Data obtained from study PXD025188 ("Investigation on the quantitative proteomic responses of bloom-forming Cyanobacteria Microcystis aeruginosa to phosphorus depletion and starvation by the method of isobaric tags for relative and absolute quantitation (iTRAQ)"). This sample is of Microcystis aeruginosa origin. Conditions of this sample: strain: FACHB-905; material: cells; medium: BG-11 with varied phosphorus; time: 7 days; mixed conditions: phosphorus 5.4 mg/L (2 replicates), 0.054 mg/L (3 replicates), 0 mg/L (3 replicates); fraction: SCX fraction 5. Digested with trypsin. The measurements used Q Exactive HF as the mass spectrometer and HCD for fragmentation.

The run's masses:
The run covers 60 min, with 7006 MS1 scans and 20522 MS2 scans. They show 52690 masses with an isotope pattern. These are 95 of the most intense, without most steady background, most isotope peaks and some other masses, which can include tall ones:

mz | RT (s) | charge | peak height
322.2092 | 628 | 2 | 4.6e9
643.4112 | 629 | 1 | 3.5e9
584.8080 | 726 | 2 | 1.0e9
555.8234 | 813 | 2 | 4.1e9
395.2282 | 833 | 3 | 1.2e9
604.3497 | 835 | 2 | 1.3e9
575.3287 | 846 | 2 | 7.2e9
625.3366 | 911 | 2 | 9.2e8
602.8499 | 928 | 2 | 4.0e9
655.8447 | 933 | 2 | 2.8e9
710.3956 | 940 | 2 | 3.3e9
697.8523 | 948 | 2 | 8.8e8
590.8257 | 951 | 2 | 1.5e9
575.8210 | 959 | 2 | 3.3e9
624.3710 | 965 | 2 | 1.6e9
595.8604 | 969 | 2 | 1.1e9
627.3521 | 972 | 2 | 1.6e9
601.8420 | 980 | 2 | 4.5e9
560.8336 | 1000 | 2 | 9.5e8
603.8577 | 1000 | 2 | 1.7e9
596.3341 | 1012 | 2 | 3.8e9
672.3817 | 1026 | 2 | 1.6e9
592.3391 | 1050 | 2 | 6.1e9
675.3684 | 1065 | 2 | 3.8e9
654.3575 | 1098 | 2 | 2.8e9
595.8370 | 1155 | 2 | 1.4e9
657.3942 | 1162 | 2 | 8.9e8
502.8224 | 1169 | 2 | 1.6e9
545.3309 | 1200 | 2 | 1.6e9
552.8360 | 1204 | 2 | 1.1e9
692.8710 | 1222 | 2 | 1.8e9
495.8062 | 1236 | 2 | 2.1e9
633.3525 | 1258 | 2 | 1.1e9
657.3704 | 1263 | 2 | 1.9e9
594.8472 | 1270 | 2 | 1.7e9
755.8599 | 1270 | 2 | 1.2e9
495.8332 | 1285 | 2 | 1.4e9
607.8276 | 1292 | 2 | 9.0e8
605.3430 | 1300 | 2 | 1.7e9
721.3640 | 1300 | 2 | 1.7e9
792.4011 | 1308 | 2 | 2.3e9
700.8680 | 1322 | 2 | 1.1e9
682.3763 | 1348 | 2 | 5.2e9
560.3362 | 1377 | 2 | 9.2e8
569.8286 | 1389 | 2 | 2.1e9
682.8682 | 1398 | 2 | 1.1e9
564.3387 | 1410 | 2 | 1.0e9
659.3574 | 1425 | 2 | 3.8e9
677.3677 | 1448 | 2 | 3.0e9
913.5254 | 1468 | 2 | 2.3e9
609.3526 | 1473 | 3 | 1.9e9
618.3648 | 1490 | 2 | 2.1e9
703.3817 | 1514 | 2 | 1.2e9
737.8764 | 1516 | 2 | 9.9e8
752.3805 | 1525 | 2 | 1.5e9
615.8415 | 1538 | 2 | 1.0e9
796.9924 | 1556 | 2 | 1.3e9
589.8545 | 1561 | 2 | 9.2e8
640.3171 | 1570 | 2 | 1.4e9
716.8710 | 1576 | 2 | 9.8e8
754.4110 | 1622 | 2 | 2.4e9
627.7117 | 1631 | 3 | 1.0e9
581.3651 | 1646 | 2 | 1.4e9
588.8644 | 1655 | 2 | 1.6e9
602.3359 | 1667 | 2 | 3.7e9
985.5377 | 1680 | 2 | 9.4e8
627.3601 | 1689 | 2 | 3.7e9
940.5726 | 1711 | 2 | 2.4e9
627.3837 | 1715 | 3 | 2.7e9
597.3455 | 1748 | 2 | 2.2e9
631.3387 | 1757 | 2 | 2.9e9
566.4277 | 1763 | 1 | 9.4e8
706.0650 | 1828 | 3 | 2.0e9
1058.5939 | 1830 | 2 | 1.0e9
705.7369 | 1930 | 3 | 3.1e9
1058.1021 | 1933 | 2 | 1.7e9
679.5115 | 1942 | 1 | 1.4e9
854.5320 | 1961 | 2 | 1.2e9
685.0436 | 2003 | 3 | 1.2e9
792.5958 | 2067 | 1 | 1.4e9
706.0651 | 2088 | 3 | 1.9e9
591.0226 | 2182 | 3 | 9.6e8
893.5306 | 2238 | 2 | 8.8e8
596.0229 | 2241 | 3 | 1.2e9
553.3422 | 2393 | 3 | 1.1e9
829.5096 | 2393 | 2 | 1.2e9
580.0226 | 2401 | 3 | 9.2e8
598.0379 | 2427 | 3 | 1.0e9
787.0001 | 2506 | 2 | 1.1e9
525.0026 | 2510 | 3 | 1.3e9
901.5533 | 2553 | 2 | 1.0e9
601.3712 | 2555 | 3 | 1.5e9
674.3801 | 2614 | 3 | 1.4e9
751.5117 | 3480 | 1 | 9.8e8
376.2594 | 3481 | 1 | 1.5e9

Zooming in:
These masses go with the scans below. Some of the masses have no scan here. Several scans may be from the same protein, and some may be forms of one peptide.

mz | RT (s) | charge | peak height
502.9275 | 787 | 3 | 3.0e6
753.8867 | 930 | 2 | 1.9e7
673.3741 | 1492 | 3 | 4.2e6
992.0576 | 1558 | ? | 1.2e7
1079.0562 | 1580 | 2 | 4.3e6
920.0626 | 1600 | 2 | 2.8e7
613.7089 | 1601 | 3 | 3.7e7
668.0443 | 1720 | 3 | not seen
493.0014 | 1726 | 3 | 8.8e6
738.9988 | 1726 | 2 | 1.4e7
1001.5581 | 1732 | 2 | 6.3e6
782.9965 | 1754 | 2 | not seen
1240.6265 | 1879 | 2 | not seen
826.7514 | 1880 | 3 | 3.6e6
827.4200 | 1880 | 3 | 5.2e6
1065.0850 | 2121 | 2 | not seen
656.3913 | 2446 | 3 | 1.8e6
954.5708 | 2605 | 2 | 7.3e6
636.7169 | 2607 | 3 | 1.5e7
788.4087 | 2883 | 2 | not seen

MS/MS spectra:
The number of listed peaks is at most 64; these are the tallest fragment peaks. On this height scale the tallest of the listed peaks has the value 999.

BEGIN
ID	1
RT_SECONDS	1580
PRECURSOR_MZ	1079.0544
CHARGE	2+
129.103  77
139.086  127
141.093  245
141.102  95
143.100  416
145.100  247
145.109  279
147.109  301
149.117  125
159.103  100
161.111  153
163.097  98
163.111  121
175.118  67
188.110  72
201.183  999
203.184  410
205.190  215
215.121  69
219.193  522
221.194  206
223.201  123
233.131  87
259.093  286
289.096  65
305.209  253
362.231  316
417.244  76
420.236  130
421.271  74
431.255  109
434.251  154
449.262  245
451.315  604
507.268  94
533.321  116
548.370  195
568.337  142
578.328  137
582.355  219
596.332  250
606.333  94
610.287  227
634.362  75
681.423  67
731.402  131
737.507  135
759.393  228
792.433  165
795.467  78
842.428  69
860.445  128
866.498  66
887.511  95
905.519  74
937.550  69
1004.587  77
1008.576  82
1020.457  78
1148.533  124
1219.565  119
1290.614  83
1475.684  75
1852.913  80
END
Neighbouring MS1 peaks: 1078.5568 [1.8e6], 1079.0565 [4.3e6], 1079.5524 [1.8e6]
Peak annotations:
451.315 → y1
582.355 → y2
681.423 → y3
795.467 → y4
866.498 → y5
937.550 → y6
1008.576 → y7
362.231 → b1
449.262 → b2
596.332 → b3
759.393 → b4
860.445 → b5
1020.457 → b6
1148.533 → b7
1219.565 → b8
1290.614 → b9
1475.684 → b11
431.255 → b2-H2O
578.328 → b3-H2O
842.428 → b5-H2O
421.271 → a2
568.337 → a3
731.402 → a4
305.209 → cleaved tag
Potential peptides:
#1 (+304.21)-GSFYTC(+57.02)QAAANVMK(+304.21) at M+1 (very strong)
Source protein: Short-chain dehydrogenase/reductase SDR (MAE_17400, B0JW82)

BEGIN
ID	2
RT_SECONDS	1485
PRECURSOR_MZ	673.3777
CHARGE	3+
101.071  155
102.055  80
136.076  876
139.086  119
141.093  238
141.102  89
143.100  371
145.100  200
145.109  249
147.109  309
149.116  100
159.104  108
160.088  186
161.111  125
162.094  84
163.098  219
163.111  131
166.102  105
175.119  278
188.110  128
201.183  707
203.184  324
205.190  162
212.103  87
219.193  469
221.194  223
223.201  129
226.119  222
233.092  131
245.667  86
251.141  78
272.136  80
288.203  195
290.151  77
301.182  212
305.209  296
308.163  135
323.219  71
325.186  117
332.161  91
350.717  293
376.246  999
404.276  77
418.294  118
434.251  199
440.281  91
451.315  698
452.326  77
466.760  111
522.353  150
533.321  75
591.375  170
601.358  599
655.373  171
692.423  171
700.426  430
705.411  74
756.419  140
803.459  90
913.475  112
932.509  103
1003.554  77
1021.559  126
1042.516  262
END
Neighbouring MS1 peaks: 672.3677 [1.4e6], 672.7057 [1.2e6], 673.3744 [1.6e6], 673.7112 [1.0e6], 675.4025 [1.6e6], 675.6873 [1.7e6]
Peak annotations:
451.315 → y1
655.373 → y3
756.419 → y4
376.246 → b1
601.358 → b3
700.426 → b4
1021.559 → b7
591.375 → y3-CH4SO
692.423 → y4-CH4SO
932.509 → b6-H2O
1003.554 → b7-H2O
325.186 → int. PQV
101.071 → imm Q
136.076 → imm Y
305.209 → cleaved tag
Potential peptides:
#1 (+304.21)-APQVYSAIQTGM(+15.99)K(+304.21) (very strong)
Source protein: Twitching motility protein (pilT, B0JN68)

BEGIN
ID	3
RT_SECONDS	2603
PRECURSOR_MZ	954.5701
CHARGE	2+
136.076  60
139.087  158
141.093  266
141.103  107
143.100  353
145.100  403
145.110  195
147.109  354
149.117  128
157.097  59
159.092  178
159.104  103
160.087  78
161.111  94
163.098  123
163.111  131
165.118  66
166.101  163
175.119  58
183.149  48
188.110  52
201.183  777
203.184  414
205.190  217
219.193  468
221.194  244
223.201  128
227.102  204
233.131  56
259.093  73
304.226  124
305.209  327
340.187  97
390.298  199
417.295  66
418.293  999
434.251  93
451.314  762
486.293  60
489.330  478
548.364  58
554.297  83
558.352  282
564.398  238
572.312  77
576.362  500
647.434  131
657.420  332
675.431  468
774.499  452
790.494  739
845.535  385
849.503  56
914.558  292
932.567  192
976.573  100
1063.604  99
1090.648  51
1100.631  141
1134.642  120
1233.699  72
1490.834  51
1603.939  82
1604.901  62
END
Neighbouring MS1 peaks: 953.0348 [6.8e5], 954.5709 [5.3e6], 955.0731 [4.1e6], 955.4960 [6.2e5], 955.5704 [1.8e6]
Peak annotations:
451.314 → y1
564.398 → y2
790.494 → y4
976.573 → y5
1063.604 → y6
1134.642 → y7
1233.699 → y8
1490.834 → y11
418.293 → b1
489.330 → b2
576.362 → b3
675.431 → b4
774.499 → b5
845.535 → b6
932.567 → b7
558.352 → b3-H2O
657.420 → b4-H2O
914.558 → b7-H2O
1100.631 → b8-H2O
390.298 → a1
548.364 → a3
647.434 → a4
227.102 → int. PE
340.187 → int. PEI
159.092 → imm W
305.209 → cleaved tag
Potential peptides:
#1 (+304.21)-LASVVASWPEIK(+304.21) (very strong)
Source protein: ATP-dependent dethiobiotin synthetase BioD (bioD, B0JX07)

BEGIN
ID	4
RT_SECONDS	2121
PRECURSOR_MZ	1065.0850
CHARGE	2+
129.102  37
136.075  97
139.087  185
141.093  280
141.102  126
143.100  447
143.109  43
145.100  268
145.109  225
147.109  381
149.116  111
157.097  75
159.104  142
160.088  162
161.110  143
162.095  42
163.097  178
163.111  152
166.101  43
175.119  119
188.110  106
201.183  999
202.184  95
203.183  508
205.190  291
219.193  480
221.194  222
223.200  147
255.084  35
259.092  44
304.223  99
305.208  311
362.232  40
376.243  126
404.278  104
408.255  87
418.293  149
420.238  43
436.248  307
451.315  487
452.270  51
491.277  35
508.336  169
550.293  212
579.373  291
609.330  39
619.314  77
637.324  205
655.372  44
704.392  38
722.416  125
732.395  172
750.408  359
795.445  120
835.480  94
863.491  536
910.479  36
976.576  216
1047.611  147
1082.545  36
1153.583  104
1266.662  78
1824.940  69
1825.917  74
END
Peak annotations:
451.315 → y1
508.336 → y2
579.373 → y3
795.445 → y5
910.479 → y6
1153.583 → y9
436.248 → b1
550.293 → b2
637.324 → b3
750.408 → b4
863.491 → b5
976.576 → b6
1047.611 → b7
619.314 → b3-H2O
732.395 → b4-H2O
408.255 → a1
609.330 → a3
722.416 → a4
305.208 → cleaved tag
Potential peptides:
#1 (+304.21)-MNSLLIAATDTDAGK(+304.21) (very strong)
Source protein: ATP-dependent dethiobiotin synthetase BioD (bioD, B0JX07)

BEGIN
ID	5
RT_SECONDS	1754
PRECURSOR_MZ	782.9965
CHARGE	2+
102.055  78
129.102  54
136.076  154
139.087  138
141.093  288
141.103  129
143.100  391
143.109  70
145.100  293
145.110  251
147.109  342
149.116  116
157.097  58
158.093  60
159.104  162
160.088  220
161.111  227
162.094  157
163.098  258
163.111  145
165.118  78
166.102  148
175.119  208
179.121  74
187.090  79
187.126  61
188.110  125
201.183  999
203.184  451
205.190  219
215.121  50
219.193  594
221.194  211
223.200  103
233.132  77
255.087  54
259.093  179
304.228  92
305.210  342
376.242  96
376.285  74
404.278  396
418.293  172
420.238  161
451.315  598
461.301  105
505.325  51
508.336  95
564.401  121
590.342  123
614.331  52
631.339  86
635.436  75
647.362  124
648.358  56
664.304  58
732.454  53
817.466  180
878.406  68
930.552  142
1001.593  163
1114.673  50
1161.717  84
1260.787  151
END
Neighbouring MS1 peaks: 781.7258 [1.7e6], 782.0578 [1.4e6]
Peak annotations:
451.315 → y1
564.401 → y2
635.436 → y3
1161.717 → y9
404.278 → b1
461.301 → b2
590.342 → b3
647.362 → b4
817.466 → b6
930.552 → b7
1001.593 → b8
1114.673 → b9
376.285 → a1
102.055 → imm E
305.210 → cleaved tag
Potential peptides:
#1 (+304.21)-VGEGLGLAIK(+304.21) (very strong)
Source protein: L-asparaginase II (MAE_05540, B0JP65)

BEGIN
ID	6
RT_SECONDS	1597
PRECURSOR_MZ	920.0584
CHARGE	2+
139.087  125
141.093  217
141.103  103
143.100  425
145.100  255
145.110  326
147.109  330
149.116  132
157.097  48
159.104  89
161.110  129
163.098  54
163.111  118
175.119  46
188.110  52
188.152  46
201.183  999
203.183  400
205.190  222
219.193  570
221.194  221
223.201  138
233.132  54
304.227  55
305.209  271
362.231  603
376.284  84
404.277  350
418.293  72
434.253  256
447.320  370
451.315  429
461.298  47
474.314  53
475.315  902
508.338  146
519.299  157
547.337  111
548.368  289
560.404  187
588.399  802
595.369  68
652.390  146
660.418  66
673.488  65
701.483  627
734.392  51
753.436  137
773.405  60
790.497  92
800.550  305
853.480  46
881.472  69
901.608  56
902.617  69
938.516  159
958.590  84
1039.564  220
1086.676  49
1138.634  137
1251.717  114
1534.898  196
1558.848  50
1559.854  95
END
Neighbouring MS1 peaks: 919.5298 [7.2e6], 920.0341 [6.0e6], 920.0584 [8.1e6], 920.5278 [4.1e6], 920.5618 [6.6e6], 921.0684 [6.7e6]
Peak annotations:
451.315 → y1
508.338 → y2
595.369 → y3
652.390 → y4
753.436 → y5
938.516 → y7
1039.564 → y8
1138.634 → y9
1251.717 → y10
362.231 → b1
475.315 → b2
588.399 → b3
701.483 → b4
800.550 → b5
1086.676 → b8
447.320 → a2
560.404 → a3
673.488 → a4
305.209 → cleaved tag
Potential peptides:
#1 (+304.21)-GLILVTGQTGSGK(+304.21) (very strong)
Source protein: Twitching motility protein (pilT, B0JN68)

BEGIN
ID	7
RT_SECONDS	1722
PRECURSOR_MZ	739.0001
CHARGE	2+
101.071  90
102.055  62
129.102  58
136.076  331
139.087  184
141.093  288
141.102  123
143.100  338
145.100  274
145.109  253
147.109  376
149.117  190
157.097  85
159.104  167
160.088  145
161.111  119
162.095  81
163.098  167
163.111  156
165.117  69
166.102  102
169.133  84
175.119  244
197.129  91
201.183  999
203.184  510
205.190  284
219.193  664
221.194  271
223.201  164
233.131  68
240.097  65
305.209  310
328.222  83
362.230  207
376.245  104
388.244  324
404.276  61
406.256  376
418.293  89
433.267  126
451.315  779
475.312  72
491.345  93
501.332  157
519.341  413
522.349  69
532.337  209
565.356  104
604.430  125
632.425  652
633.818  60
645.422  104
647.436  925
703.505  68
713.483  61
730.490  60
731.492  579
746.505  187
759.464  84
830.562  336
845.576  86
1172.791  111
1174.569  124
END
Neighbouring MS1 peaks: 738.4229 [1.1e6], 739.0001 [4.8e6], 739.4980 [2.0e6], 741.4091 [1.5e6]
Peak annotations:
451.315 → y1
647.436 → y3
746.505 → y4
845.576 → y5
406.256 → b1
519.341 → b2
632.425 → b3
731.492 → b4
830.562 → b5
501.332 → b2-H2O
713.483 → b4-H2O
491.345 → a2
604.430 → a3
730.490 → precursor-NH3(2+)
305.209 → cleaved tag
Potential peptides:
#1 (+304.21)-TLLVVPVK(+304.21) (very strong)
Source protein: ATP-dependent dethiobiotin synthetase BioD (bioD, B0JX07)

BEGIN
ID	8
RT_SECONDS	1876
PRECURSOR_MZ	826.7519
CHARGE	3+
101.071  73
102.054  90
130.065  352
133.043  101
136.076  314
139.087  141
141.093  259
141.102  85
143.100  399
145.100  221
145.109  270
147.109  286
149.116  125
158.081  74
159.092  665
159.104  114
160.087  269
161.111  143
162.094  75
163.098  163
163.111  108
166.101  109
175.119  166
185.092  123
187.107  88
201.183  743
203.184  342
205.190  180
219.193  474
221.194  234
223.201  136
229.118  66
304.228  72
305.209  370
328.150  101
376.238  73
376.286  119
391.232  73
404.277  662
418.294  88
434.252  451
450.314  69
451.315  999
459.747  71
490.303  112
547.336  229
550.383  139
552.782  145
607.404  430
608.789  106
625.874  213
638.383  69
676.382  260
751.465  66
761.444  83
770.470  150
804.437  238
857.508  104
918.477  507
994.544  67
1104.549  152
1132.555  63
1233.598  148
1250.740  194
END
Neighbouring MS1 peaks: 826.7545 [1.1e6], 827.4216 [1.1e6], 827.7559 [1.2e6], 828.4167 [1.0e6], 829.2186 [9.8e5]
Peak annotations:
451.315 → y1
550.383 → y2
607.404 → y3
770.470 → y4
1132.555 → y7
434.252 → b1
547.336 → b2
676.382 → b3
804.437 → b4
918.477 → b5
1104.549 → b6
1233.598 → b7
101.071 → imm Q
102.054 → imm E
133.043 → imm C(cam)
136.076 → imm Y
159.092 → imm W
305.209 → cleaved tag
Potential peptides:
#1 (+304.21)-ELEQNWELDC(+57.02)SYGVK(+304.21) (very strong)
Source protein: Twitching motility protein (pilT, B0JN68)

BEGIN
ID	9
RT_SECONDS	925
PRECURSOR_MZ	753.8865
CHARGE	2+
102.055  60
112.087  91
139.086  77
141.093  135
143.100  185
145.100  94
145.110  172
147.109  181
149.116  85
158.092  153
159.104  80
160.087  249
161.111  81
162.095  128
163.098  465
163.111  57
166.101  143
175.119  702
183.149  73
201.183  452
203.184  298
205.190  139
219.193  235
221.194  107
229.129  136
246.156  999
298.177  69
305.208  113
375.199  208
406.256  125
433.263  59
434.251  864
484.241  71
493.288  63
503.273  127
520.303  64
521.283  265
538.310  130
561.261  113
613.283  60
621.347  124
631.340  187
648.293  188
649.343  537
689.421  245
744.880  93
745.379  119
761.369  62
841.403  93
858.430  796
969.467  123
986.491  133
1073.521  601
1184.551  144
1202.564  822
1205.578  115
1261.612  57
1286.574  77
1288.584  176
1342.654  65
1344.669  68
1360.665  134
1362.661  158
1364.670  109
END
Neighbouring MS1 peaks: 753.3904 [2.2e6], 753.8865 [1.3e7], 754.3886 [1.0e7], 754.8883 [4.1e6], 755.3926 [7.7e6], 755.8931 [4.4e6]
Peak annotations:
175.119 → y1
246.156 → y2
375.199 → y3
561.261 → y5
648.293 → y6
761.369 → y7
858.430 → y8
986.491 → y9
1073.521 → y10
434.251 → b1
521.283 → b2
649.343 → b3
1261.612 → b9
158.092 → y1-NH3
229.129 → y2-NH3
841.403 → y8-NH3
969.467 → y9-NH3
503.273 → b2-H2O
631.340 → b3-H2O
406.256 → a1
493.288 → a2
621.347 → a3
744.880 → precursor-H2O(2+)
745.379 → precursor-NH3(2+)
298.177 → int. PLS
484.241 → int. PLSGE
613.283 → int. PLSGEE
102.055 → imm E
112.087 → imm R-NH3
Potential peptides:
#1 (+304.21)-ESQPLSGEEAR (very strong)
Source protein: Phycocyanobilin:ferredoxin oxidoreductase (pcyA, B0JPG5)

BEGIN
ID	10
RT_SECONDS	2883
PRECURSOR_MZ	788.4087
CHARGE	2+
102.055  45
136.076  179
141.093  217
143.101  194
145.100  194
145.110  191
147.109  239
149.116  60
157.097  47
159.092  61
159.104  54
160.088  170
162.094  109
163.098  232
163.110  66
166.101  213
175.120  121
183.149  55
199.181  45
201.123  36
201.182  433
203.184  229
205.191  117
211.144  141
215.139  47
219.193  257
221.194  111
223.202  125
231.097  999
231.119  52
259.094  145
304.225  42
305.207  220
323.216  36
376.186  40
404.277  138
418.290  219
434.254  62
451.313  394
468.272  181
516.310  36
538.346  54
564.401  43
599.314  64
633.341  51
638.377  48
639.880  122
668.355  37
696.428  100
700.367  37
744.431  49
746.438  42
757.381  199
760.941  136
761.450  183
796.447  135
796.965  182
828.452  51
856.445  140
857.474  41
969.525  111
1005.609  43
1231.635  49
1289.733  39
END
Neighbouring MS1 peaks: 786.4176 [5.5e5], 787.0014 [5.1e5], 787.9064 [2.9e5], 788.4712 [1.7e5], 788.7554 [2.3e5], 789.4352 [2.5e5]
Peak annotations:
231.097 → y2
468.272 → b1
599.314 → b2
700.367 → b3
757.381 → b4
856.445 → b5
969.525 → b6
1231.635 → b8
828.452 → a5
376.186 → int. LFD
136.076 → imm Y
Potential peptides:
#1 (+304.21)-YMTGVLFDLPD at M+1 (very strong)
Source protein: Phycocyanobilin:ferredoxin oxidoreductase (pcyA, B0JPG5)

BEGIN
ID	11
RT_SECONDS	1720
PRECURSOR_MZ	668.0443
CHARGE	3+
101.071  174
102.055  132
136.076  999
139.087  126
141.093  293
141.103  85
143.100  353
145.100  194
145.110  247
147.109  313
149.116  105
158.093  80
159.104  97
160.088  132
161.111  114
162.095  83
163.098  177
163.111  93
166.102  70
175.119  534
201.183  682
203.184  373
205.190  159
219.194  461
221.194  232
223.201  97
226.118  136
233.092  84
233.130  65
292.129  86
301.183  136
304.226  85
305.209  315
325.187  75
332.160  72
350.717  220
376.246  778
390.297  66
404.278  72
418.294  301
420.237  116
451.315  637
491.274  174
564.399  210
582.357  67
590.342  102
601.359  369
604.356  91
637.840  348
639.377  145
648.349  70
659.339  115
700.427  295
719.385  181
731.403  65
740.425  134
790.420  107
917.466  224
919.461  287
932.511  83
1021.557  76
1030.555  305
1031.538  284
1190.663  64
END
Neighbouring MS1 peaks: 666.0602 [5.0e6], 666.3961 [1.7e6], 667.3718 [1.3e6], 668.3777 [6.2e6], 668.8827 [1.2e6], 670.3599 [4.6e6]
Against scan 2, this peptide measures about 16.00 Da lighter. Shared peaks include that scan's b1, b3, b4, b7 and y1. Moved by the same mass: scan 2's y3 to 639.377, y4 to 740.425.
Peak annotations:
451.315 → y1
582.357 → y2
639.377 → y3
740.425 → y4
376.246 → b1
601.359 → b3
700.427 → b4
1021.557 → b7
932.511 → b6-H2O
325.187 → int. PQV
101.071 → imm Q
136.076 → imm Y
305.209 → cleaved tag
Potential peptides:
#1 (+304.21)-APQVYSAIQTGMK(+304.21) (very strong)
Source protein: Twitching motility protein (pilT, B0JN68)

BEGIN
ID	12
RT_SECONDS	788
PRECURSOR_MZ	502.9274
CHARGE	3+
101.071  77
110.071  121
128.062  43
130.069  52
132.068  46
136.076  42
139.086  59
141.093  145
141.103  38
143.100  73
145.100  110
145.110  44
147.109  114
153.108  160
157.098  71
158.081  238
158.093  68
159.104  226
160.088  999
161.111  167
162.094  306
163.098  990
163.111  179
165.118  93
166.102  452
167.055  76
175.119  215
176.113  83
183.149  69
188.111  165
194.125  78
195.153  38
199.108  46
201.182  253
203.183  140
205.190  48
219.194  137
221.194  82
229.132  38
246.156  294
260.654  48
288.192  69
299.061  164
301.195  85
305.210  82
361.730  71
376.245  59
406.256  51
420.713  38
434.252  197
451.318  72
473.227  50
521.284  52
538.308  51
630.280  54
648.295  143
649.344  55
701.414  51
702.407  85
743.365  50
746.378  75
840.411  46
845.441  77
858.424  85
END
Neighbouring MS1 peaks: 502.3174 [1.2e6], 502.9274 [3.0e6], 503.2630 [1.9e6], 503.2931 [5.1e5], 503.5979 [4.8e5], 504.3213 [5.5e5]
Same neutral mass as scan 9, at another charge, but 2 min earlier. Shared peaks include that scan's b1, b2, b3, y1, y2, y6 and y8.
Peak annotations:
175.119 → y1
246.156 → y2
648.295 → y6
858.424 → y8
434.252 → b1
521.284 → b2
649.344 → b3
158.093 → y1-NH3
229.132 → y2-NH3
630.280 → y6-H2O
743.365 → y7-H2O
840.411 → y8-H2O
420.713 → y8-H2O(2+)
406.256 → a1
101.071 → imm Q
305.210 → cleaved tag
Potential peptides:
#1 (+304.21)-ESQPLSGEEAR (very strong)
Source protein: Phycocyanobilin:ferredoxin oxidoreductase (pcyA, B0JPG5)

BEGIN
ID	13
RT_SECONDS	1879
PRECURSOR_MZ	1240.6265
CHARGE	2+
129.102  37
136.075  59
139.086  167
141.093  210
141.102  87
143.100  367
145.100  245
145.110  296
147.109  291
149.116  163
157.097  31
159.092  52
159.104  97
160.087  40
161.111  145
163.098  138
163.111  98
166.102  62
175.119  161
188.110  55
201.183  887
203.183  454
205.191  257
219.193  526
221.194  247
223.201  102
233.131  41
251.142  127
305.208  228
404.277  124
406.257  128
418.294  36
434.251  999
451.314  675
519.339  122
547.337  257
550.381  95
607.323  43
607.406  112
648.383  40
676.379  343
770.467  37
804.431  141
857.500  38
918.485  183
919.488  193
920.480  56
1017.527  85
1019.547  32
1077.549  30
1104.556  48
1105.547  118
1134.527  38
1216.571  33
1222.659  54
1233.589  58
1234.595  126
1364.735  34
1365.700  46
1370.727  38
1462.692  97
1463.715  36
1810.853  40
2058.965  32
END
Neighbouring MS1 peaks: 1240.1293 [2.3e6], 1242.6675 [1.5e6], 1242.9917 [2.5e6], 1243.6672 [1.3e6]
Peak annotations:
451.314 → y1
550.381 → y2
607.406 → y3
770.467 → y4
857.500 → y5
1017.527 → y6
434.251 → b1
547.337 → b2
676.379 → b3
804.431 → b4
918.485 → b5
1104.556 → b6
1233.589 → b7
1216.571 → b7-NH3
406.257 → a1
519.339 → a2
648.383 → a3
136.075 → imm Y
159.092 → imm W
305.208 → cleaved tag
919.488 → b5 isotope
1234.595 → b7 isotope
Potential peptides:
#1 (+304.21)-ELEQNWELDC(+57.02)SYGVK(+304.21) at M+2 (very strong)
Source protein: Twitching motility protein (pilT, B0JN68)

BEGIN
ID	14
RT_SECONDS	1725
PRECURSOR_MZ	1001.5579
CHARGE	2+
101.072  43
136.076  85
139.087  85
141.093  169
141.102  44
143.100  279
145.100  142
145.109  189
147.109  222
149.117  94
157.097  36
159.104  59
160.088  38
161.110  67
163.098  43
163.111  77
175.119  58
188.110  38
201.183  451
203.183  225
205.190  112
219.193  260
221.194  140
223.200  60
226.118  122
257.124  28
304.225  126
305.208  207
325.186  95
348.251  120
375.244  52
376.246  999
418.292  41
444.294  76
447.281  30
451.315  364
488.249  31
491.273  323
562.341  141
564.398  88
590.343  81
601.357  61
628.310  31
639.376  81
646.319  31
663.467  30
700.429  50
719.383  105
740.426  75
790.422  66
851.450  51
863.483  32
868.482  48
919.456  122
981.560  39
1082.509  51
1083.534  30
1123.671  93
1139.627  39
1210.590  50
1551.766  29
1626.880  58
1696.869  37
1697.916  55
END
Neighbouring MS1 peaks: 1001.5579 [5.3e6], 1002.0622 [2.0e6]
Same neutral mass as scan 11, in a different charge state and at about the same time. Recurring here: that scan's b1, b3, b4, y1, y3 and y4.
Peak annotations:
451.315 → y1
639.376 → y3
740.426 → y4
868.482 → y5
981.560 → y6
1139.627 → y8
1626.880 → y12
376.246 → b1
601.357 → b3
700.429 → b4
863.483 → b5
851.450 → y5-NH3
348.251 → a1
325.186 → int. PQV
488.249 → int. PQVY
646.319 → int. PQVYSA
101.072 → imm Q
136.076 → imm Y
Potential peptides:
#1 (+304.21)-APQVYSAIQTGMK(+304.21) (strong)
Source protein: Twitching motility protein (pilT, B0JN68)
Likely also present: (+304.21)-ADVEAEYQQVLK(+304.21), 2+, precursor 1001.05. Ions: b2 491.273, y2 564.398, b3 590.343, y3 663.467, b4 719.383, b5 790.422, b6 919.456, b8 1210.590

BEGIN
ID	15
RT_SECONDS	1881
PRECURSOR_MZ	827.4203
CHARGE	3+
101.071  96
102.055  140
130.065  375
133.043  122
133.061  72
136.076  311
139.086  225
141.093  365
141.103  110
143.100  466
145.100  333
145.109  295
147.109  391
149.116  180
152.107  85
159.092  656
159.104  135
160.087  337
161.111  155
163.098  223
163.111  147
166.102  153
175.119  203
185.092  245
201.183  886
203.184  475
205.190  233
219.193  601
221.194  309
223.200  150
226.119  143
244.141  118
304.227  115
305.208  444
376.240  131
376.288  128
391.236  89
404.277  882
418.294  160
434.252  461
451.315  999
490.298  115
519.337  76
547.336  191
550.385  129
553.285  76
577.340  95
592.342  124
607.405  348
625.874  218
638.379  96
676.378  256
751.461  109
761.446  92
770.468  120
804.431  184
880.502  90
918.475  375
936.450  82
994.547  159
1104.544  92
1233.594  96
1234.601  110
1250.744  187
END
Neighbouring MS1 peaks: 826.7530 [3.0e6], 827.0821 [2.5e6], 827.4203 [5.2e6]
Peak annotations:
451.315 → y1
550.385 → y2
607.405 → y3
770.468 → y4
434.252 → b1
547.336 → b2
676.378 → b3
804.431 → b4
918.475 → b5
1104.544 → b6
1233.594 → b7
519.337 → a2
101.071 → imm Q
102.055 → imm E
133.043 → imm C(cam)
136.076 → imm Y
159.092 → imm W
305.208 → cleaved tag
1234.601 → b7 isotope
Potential peptides:
#1 (+304.21)-ELEQNWELDC(+57.02)SYGVK(+304.21) at M+2 (very strong)
Source protein: Twitching motility protein (pilT, B0JN68)

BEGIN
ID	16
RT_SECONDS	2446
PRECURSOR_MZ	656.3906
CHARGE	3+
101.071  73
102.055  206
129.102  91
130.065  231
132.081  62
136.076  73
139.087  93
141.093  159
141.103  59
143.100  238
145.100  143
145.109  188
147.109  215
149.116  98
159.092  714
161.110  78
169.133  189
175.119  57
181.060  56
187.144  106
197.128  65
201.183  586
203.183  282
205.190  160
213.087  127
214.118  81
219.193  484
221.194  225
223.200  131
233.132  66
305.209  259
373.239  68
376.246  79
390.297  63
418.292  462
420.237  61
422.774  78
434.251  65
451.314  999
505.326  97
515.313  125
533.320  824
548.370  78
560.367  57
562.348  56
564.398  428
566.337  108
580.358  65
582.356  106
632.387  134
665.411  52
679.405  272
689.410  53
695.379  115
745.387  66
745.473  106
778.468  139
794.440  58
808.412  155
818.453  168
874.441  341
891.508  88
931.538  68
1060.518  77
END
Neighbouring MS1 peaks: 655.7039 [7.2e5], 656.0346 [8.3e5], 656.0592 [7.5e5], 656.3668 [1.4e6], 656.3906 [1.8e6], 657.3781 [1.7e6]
Peak annotations:
451.314 → y1
582.356 → y2
418.292 → b1
533.320 → b2
632.387 → b3
745.473 → b4
515.313 → b2-H2O
390.297 → a1
505.326 → a2
305.209 → cleaved tag
Potential peptides:
#1 (+304.21)-LDVLVNAAGAGVMK(+304.21) at M+1 (moderate)
Source protein: Short-chain dehydrogenase/reductase SDR (MAE_17400, B0JW82), if the peptide is right

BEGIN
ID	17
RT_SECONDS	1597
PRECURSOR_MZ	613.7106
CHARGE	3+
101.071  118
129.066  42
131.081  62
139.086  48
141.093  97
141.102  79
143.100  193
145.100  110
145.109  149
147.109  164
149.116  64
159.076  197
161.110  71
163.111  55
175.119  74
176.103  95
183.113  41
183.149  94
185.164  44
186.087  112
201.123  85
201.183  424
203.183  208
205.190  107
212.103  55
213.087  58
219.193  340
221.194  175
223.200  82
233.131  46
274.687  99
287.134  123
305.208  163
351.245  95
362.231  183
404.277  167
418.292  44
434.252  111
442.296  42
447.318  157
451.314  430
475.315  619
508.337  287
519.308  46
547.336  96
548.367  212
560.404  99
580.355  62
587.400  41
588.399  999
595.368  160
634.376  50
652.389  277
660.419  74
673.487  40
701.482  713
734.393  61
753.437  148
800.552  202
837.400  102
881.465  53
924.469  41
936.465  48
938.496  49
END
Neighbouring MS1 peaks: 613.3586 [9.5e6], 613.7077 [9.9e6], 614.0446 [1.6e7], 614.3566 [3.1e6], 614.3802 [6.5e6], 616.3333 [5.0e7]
Same neutral mass as scan 6, at another charge and at about the same time. Recurring here: that scan's b3, b4, b5, y1, y2, y3, y4 and y5.
Peak annotations:
451.314 → y1
508.337 → y2
595.368 → y3
652.389 → y4
753.437 → y5
362.231 → b1
475.315 → b2
588.399 → b3
701.482 → b4
800.552 → b5
634.376 → y4-H2O
447.318 → a2
560.404 → a3
673.487 → a4
131.081 → int. TG-CO
159.076 → int. TG
183.113 → int. VT-H2O
186.087 → int. GQ
201.123 → int. VT
287.134 → int. TGQ
101.071 → imm Q
305.208 → cleaved tag
Potential peptides:
#1 (+304.21)-GLILVTGQTGSGK(+304.21) (very strong)
Source protein: Twitching motility protein (pilT, B0JN68)

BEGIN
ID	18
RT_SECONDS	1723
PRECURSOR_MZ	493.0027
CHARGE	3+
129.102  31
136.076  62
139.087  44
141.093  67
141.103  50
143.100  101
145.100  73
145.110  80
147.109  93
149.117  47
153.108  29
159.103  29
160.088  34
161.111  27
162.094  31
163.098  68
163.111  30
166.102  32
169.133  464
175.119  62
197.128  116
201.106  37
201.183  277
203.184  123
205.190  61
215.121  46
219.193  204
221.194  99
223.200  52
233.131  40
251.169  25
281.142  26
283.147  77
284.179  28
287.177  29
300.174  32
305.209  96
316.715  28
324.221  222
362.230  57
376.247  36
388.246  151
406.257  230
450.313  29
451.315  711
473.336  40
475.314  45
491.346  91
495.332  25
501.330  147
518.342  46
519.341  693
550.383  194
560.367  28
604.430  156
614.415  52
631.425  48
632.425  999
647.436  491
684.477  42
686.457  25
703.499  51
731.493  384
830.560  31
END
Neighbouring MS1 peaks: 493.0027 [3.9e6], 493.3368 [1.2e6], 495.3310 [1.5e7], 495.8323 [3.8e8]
Same neutral mass as scan 7, in a different charge state and at about the same time. Shared peaks include that scan's b1, b2, b3, b4, b5, y1 and y3.
Peak annotations:
451.315 → y1
550.383 → y2
647.436 → y3
324.221 → y3(2+)
406.257 → b1
519.341 → b2
632.425 → b3
731.493 → b4
830.560 → b5
501.330 → b2-H2O
614.415 → b3-H2O
491.346 → a2
604.430 → a3
703.499 → a4
169.133 → int. VP-CO
197.128 → int. VP
305.209 → cleaved tag
Potential peptides:
#1 (+304.21)-TLLVVPVK(+304.21) (very strong)
Source protein: ATP-dependent dethiobiotin synthetase BioD (bioD, B0JX07)

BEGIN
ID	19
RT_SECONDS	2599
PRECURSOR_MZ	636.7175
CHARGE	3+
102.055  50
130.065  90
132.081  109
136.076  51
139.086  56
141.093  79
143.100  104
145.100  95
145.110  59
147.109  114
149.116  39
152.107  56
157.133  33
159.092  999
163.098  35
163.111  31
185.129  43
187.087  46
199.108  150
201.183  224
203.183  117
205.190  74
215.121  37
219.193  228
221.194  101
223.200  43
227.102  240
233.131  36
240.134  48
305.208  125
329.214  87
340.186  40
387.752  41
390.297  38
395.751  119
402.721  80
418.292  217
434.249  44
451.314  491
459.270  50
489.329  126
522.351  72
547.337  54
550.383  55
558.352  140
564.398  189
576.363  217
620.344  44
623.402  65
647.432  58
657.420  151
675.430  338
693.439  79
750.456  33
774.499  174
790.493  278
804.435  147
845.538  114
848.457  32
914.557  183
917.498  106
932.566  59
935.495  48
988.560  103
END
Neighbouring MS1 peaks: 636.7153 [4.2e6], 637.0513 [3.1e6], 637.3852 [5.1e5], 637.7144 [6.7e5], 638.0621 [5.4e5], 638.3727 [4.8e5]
Same neutral mass as scan 3, at another charge and at about the same time. The peaks in common include that scan's b3, b4, b5, b6, b7, y1, y2 and y4.
Peak annotations:
451.314 → y1
564.398 → y2
693.439 → y3
790.493 → y4
395.751 → y4(2+)
418.292 → b1
489.329 → b2
576.363 → b3
675.430 → b4
774.499 → b5
845.538 → b6
932.566 → b7
558.352 → b3-H2O
657.420 → b4-H2O
914.557 → b7-H2O
390.297 → a1
647.432 → a4
199.108 → int. PE-CO
227.102 → int. PE
340.186 → int. PEI
102.055 → imm E
159.092 → imm W
305.208 → cleaved tag
Potential peptides:
#1 (+304.21)-LASVVASWPEIK(+304.21) (very strong)
Source protein: ATP-dependent dethiobiotin synthetase BioD (bioD, B0JX07)

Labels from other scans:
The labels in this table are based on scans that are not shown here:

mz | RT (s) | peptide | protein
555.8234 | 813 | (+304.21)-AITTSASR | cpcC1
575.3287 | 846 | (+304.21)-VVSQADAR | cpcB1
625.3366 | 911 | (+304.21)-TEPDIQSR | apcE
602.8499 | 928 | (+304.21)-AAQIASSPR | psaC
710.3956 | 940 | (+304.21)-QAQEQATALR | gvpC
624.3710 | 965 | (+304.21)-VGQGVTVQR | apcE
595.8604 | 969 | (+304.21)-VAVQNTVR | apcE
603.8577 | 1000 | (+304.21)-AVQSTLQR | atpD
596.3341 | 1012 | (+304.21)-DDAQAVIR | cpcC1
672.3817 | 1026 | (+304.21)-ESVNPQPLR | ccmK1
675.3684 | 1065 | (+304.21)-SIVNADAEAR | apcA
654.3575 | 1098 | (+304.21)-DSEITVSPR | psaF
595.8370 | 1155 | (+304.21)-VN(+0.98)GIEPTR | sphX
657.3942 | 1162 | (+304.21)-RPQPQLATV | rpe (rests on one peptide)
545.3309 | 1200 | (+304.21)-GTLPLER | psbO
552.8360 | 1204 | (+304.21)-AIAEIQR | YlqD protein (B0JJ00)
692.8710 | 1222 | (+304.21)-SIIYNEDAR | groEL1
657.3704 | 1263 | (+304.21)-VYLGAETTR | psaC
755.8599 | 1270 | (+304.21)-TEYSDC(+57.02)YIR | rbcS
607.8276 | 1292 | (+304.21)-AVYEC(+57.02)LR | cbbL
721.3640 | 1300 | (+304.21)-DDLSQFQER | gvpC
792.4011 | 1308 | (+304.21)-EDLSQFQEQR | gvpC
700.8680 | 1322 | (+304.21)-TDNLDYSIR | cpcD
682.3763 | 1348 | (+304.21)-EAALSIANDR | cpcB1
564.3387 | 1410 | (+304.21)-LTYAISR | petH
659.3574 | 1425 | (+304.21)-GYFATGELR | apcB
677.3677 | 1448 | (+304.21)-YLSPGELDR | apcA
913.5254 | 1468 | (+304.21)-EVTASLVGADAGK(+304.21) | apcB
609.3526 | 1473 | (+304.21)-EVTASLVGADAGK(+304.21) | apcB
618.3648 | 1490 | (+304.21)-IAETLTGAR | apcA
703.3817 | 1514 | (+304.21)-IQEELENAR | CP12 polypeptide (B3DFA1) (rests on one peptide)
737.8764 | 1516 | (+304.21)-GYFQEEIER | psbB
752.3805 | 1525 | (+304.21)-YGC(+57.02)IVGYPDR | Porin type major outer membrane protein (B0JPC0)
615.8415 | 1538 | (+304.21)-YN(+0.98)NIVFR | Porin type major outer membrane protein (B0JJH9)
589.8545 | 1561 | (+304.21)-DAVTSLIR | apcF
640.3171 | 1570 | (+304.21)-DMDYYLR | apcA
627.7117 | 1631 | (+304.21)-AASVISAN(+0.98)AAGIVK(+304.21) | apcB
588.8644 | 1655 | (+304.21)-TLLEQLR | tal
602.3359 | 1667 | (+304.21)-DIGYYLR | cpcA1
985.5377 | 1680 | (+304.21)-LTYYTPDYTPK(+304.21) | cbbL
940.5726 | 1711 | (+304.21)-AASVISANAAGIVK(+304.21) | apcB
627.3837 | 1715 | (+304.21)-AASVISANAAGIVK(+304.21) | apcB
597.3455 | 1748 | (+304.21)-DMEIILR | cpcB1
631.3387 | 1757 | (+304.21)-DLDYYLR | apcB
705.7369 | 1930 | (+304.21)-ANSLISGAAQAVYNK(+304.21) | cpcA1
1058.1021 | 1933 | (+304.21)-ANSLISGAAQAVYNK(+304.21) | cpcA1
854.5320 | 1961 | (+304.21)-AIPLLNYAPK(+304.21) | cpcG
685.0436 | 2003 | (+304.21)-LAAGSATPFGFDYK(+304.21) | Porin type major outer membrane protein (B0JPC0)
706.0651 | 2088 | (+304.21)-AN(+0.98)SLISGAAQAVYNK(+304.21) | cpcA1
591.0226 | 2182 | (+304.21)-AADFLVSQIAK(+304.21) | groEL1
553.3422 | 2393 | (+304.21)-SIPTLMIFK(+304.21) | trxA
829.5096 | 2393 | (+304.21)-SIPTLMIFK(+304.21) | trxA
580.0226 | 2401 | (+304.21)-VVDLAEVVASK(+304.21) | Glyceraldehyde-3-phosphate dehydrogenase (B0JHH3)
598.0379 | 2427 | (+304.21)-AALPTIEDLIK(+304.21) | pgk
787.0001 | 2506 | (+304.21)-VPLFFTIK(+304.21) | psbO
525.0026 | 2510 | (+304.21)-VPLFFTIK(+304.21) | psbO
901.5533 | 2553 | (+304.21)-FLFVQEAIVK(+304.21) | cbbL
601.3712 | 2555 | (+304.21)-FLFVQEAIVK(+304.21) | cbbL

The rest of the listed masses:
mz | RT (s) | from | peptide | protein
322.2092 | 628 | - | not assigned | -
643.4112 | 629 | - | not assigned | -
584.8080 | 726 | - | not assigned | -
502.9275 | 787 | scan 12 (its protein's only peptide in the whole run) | (+304.21)-ESQPLSGEEAR | pcyA (rests on one peptide)
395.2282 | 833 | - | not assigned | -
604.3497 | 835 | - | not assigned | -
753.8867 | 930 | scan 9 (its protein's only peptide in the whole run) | (+304.21)-ESQPLSGEEAR | pcyA (rests on one peptide)
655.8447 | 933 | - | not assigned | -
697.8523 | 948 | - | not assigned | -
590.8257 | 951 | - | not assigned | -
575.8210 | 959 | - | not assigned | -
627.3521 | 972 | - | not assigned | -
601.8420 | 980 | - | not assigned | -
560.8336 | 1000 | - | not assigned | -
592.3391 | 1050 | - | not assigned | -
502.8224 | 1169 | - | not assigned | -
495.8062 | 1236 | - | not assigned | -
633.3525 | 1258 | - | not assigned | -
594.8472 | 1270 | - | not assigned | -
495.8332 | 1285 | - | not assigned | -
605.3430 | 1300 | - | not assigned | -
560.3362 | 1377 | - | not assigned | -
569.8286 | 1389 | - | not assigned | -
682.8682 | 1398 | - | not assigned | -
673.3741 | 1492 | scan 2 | (+304.21)-APQVYSAIQTGM(+15.99)K(+304.21) | pilT
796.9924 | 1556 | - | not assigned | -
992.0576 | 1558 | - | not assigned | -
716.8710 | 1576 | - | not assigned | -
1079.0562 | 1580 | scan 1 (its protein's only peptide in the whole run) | (+304.21)-GSFYTC(+57.02)QAAANVMK(+304.21) at M+1 | Short-chain dehydrogenase/reductase SDR (B0JW82) (rests on one peptide)
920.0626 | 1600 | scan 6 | (+304.21)-GLILVTGQTGSGK(+304.21) | pilT
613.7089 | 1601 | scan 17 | (+304.21)-GLILVTGQTGSGK(+304.21) | pilT
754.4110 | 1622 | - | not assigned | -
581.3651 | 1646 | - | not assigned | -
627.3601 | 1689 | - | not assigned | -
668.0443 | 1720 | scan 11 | (+304.21)-APQVYSAIQTGMK(+304.21) | pilT
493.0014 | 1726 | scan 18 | (+304.21)-TLLVVPVK(+304.21) | bioD
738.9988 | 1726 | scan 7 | (+304.21)-TLLVVPVK(+304.21) | bioD
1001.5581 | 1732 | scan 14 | (+304.21)-APQVYSAIQTGMK(+304.21) | pilT
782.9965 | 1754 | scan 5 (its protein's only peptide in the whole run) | (+304.21)-VGEGLGLAIK(+304.21) | L-asparaginase II (B0JP65) (rests on one peptide)
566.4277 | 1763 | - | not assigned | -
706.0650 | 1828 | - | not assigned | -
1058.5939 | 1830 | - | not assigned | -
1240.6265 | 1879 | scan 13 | (+304.21)-ELEQNWELDC(+57.02)SYGVK(+304.21) at M+2 | pilT
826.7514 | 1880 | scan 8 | (+304.21)-ELEQNWELDC(+57.02)SYGVK(+304.21) | pilT
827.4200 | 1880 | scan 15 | (+304.21)-ELEQNWELDC(+57.02)SYGVK(+304.21) at M+2 | pilT
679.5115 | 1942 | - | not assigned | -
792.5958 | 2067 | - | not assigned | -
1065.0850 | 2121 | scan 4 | (+304.21)-MNSLLIAATDTDAGK(+304.21) | bioD
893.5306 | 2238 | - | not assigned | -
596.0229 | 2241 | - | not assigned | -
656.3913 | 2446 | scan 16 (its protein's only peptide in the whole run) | (+304.21)-LDVLVNAAGAGVMK(+304.21) at M+1 (uncertain) | Short-chain dehydrogenase/reductase SDR (B0JW82), if the peptide is right (rests on one peptide)
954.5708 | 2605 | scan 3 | (+304.21)-LASVVASWPEIK(+304.21) | bioD
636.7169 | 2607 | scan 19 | (+304.21)-LASVVASWPEIK(+304.21) | bioD
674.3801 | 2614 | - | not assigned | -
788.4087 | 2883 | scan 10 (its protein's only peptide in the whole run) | (+304.21)-YMTGVLFDLPD at M+1 | pcyA (rests on one peptide)
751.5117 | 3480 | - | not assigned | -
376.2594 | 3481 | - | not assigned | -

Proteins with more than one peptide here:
- Scans 2, 6, 8, 11, 13, 14, 15 and 17: 3 peptides of Twitching motility protein (pilT, B0JN68). These scans cover residues 64-78, 126-138 and 305-317 of its 366 residues.
- Scans 3, 4, 7, 18 and 19: 3 peptides of ATP-dependent dethiobiotin synthetase BioD (bioD, B0JX07). These scans cover residues 1-15, 132-139 and 209-220 of its 224 residues.
- Scans 9, 10 and 12: 2 peptides of Phycocyanobilin:ferredoxin oxidoreductase (pcyA, B0JPG5). These scans cover residues 190-200 and 235-245 of its 245 residues.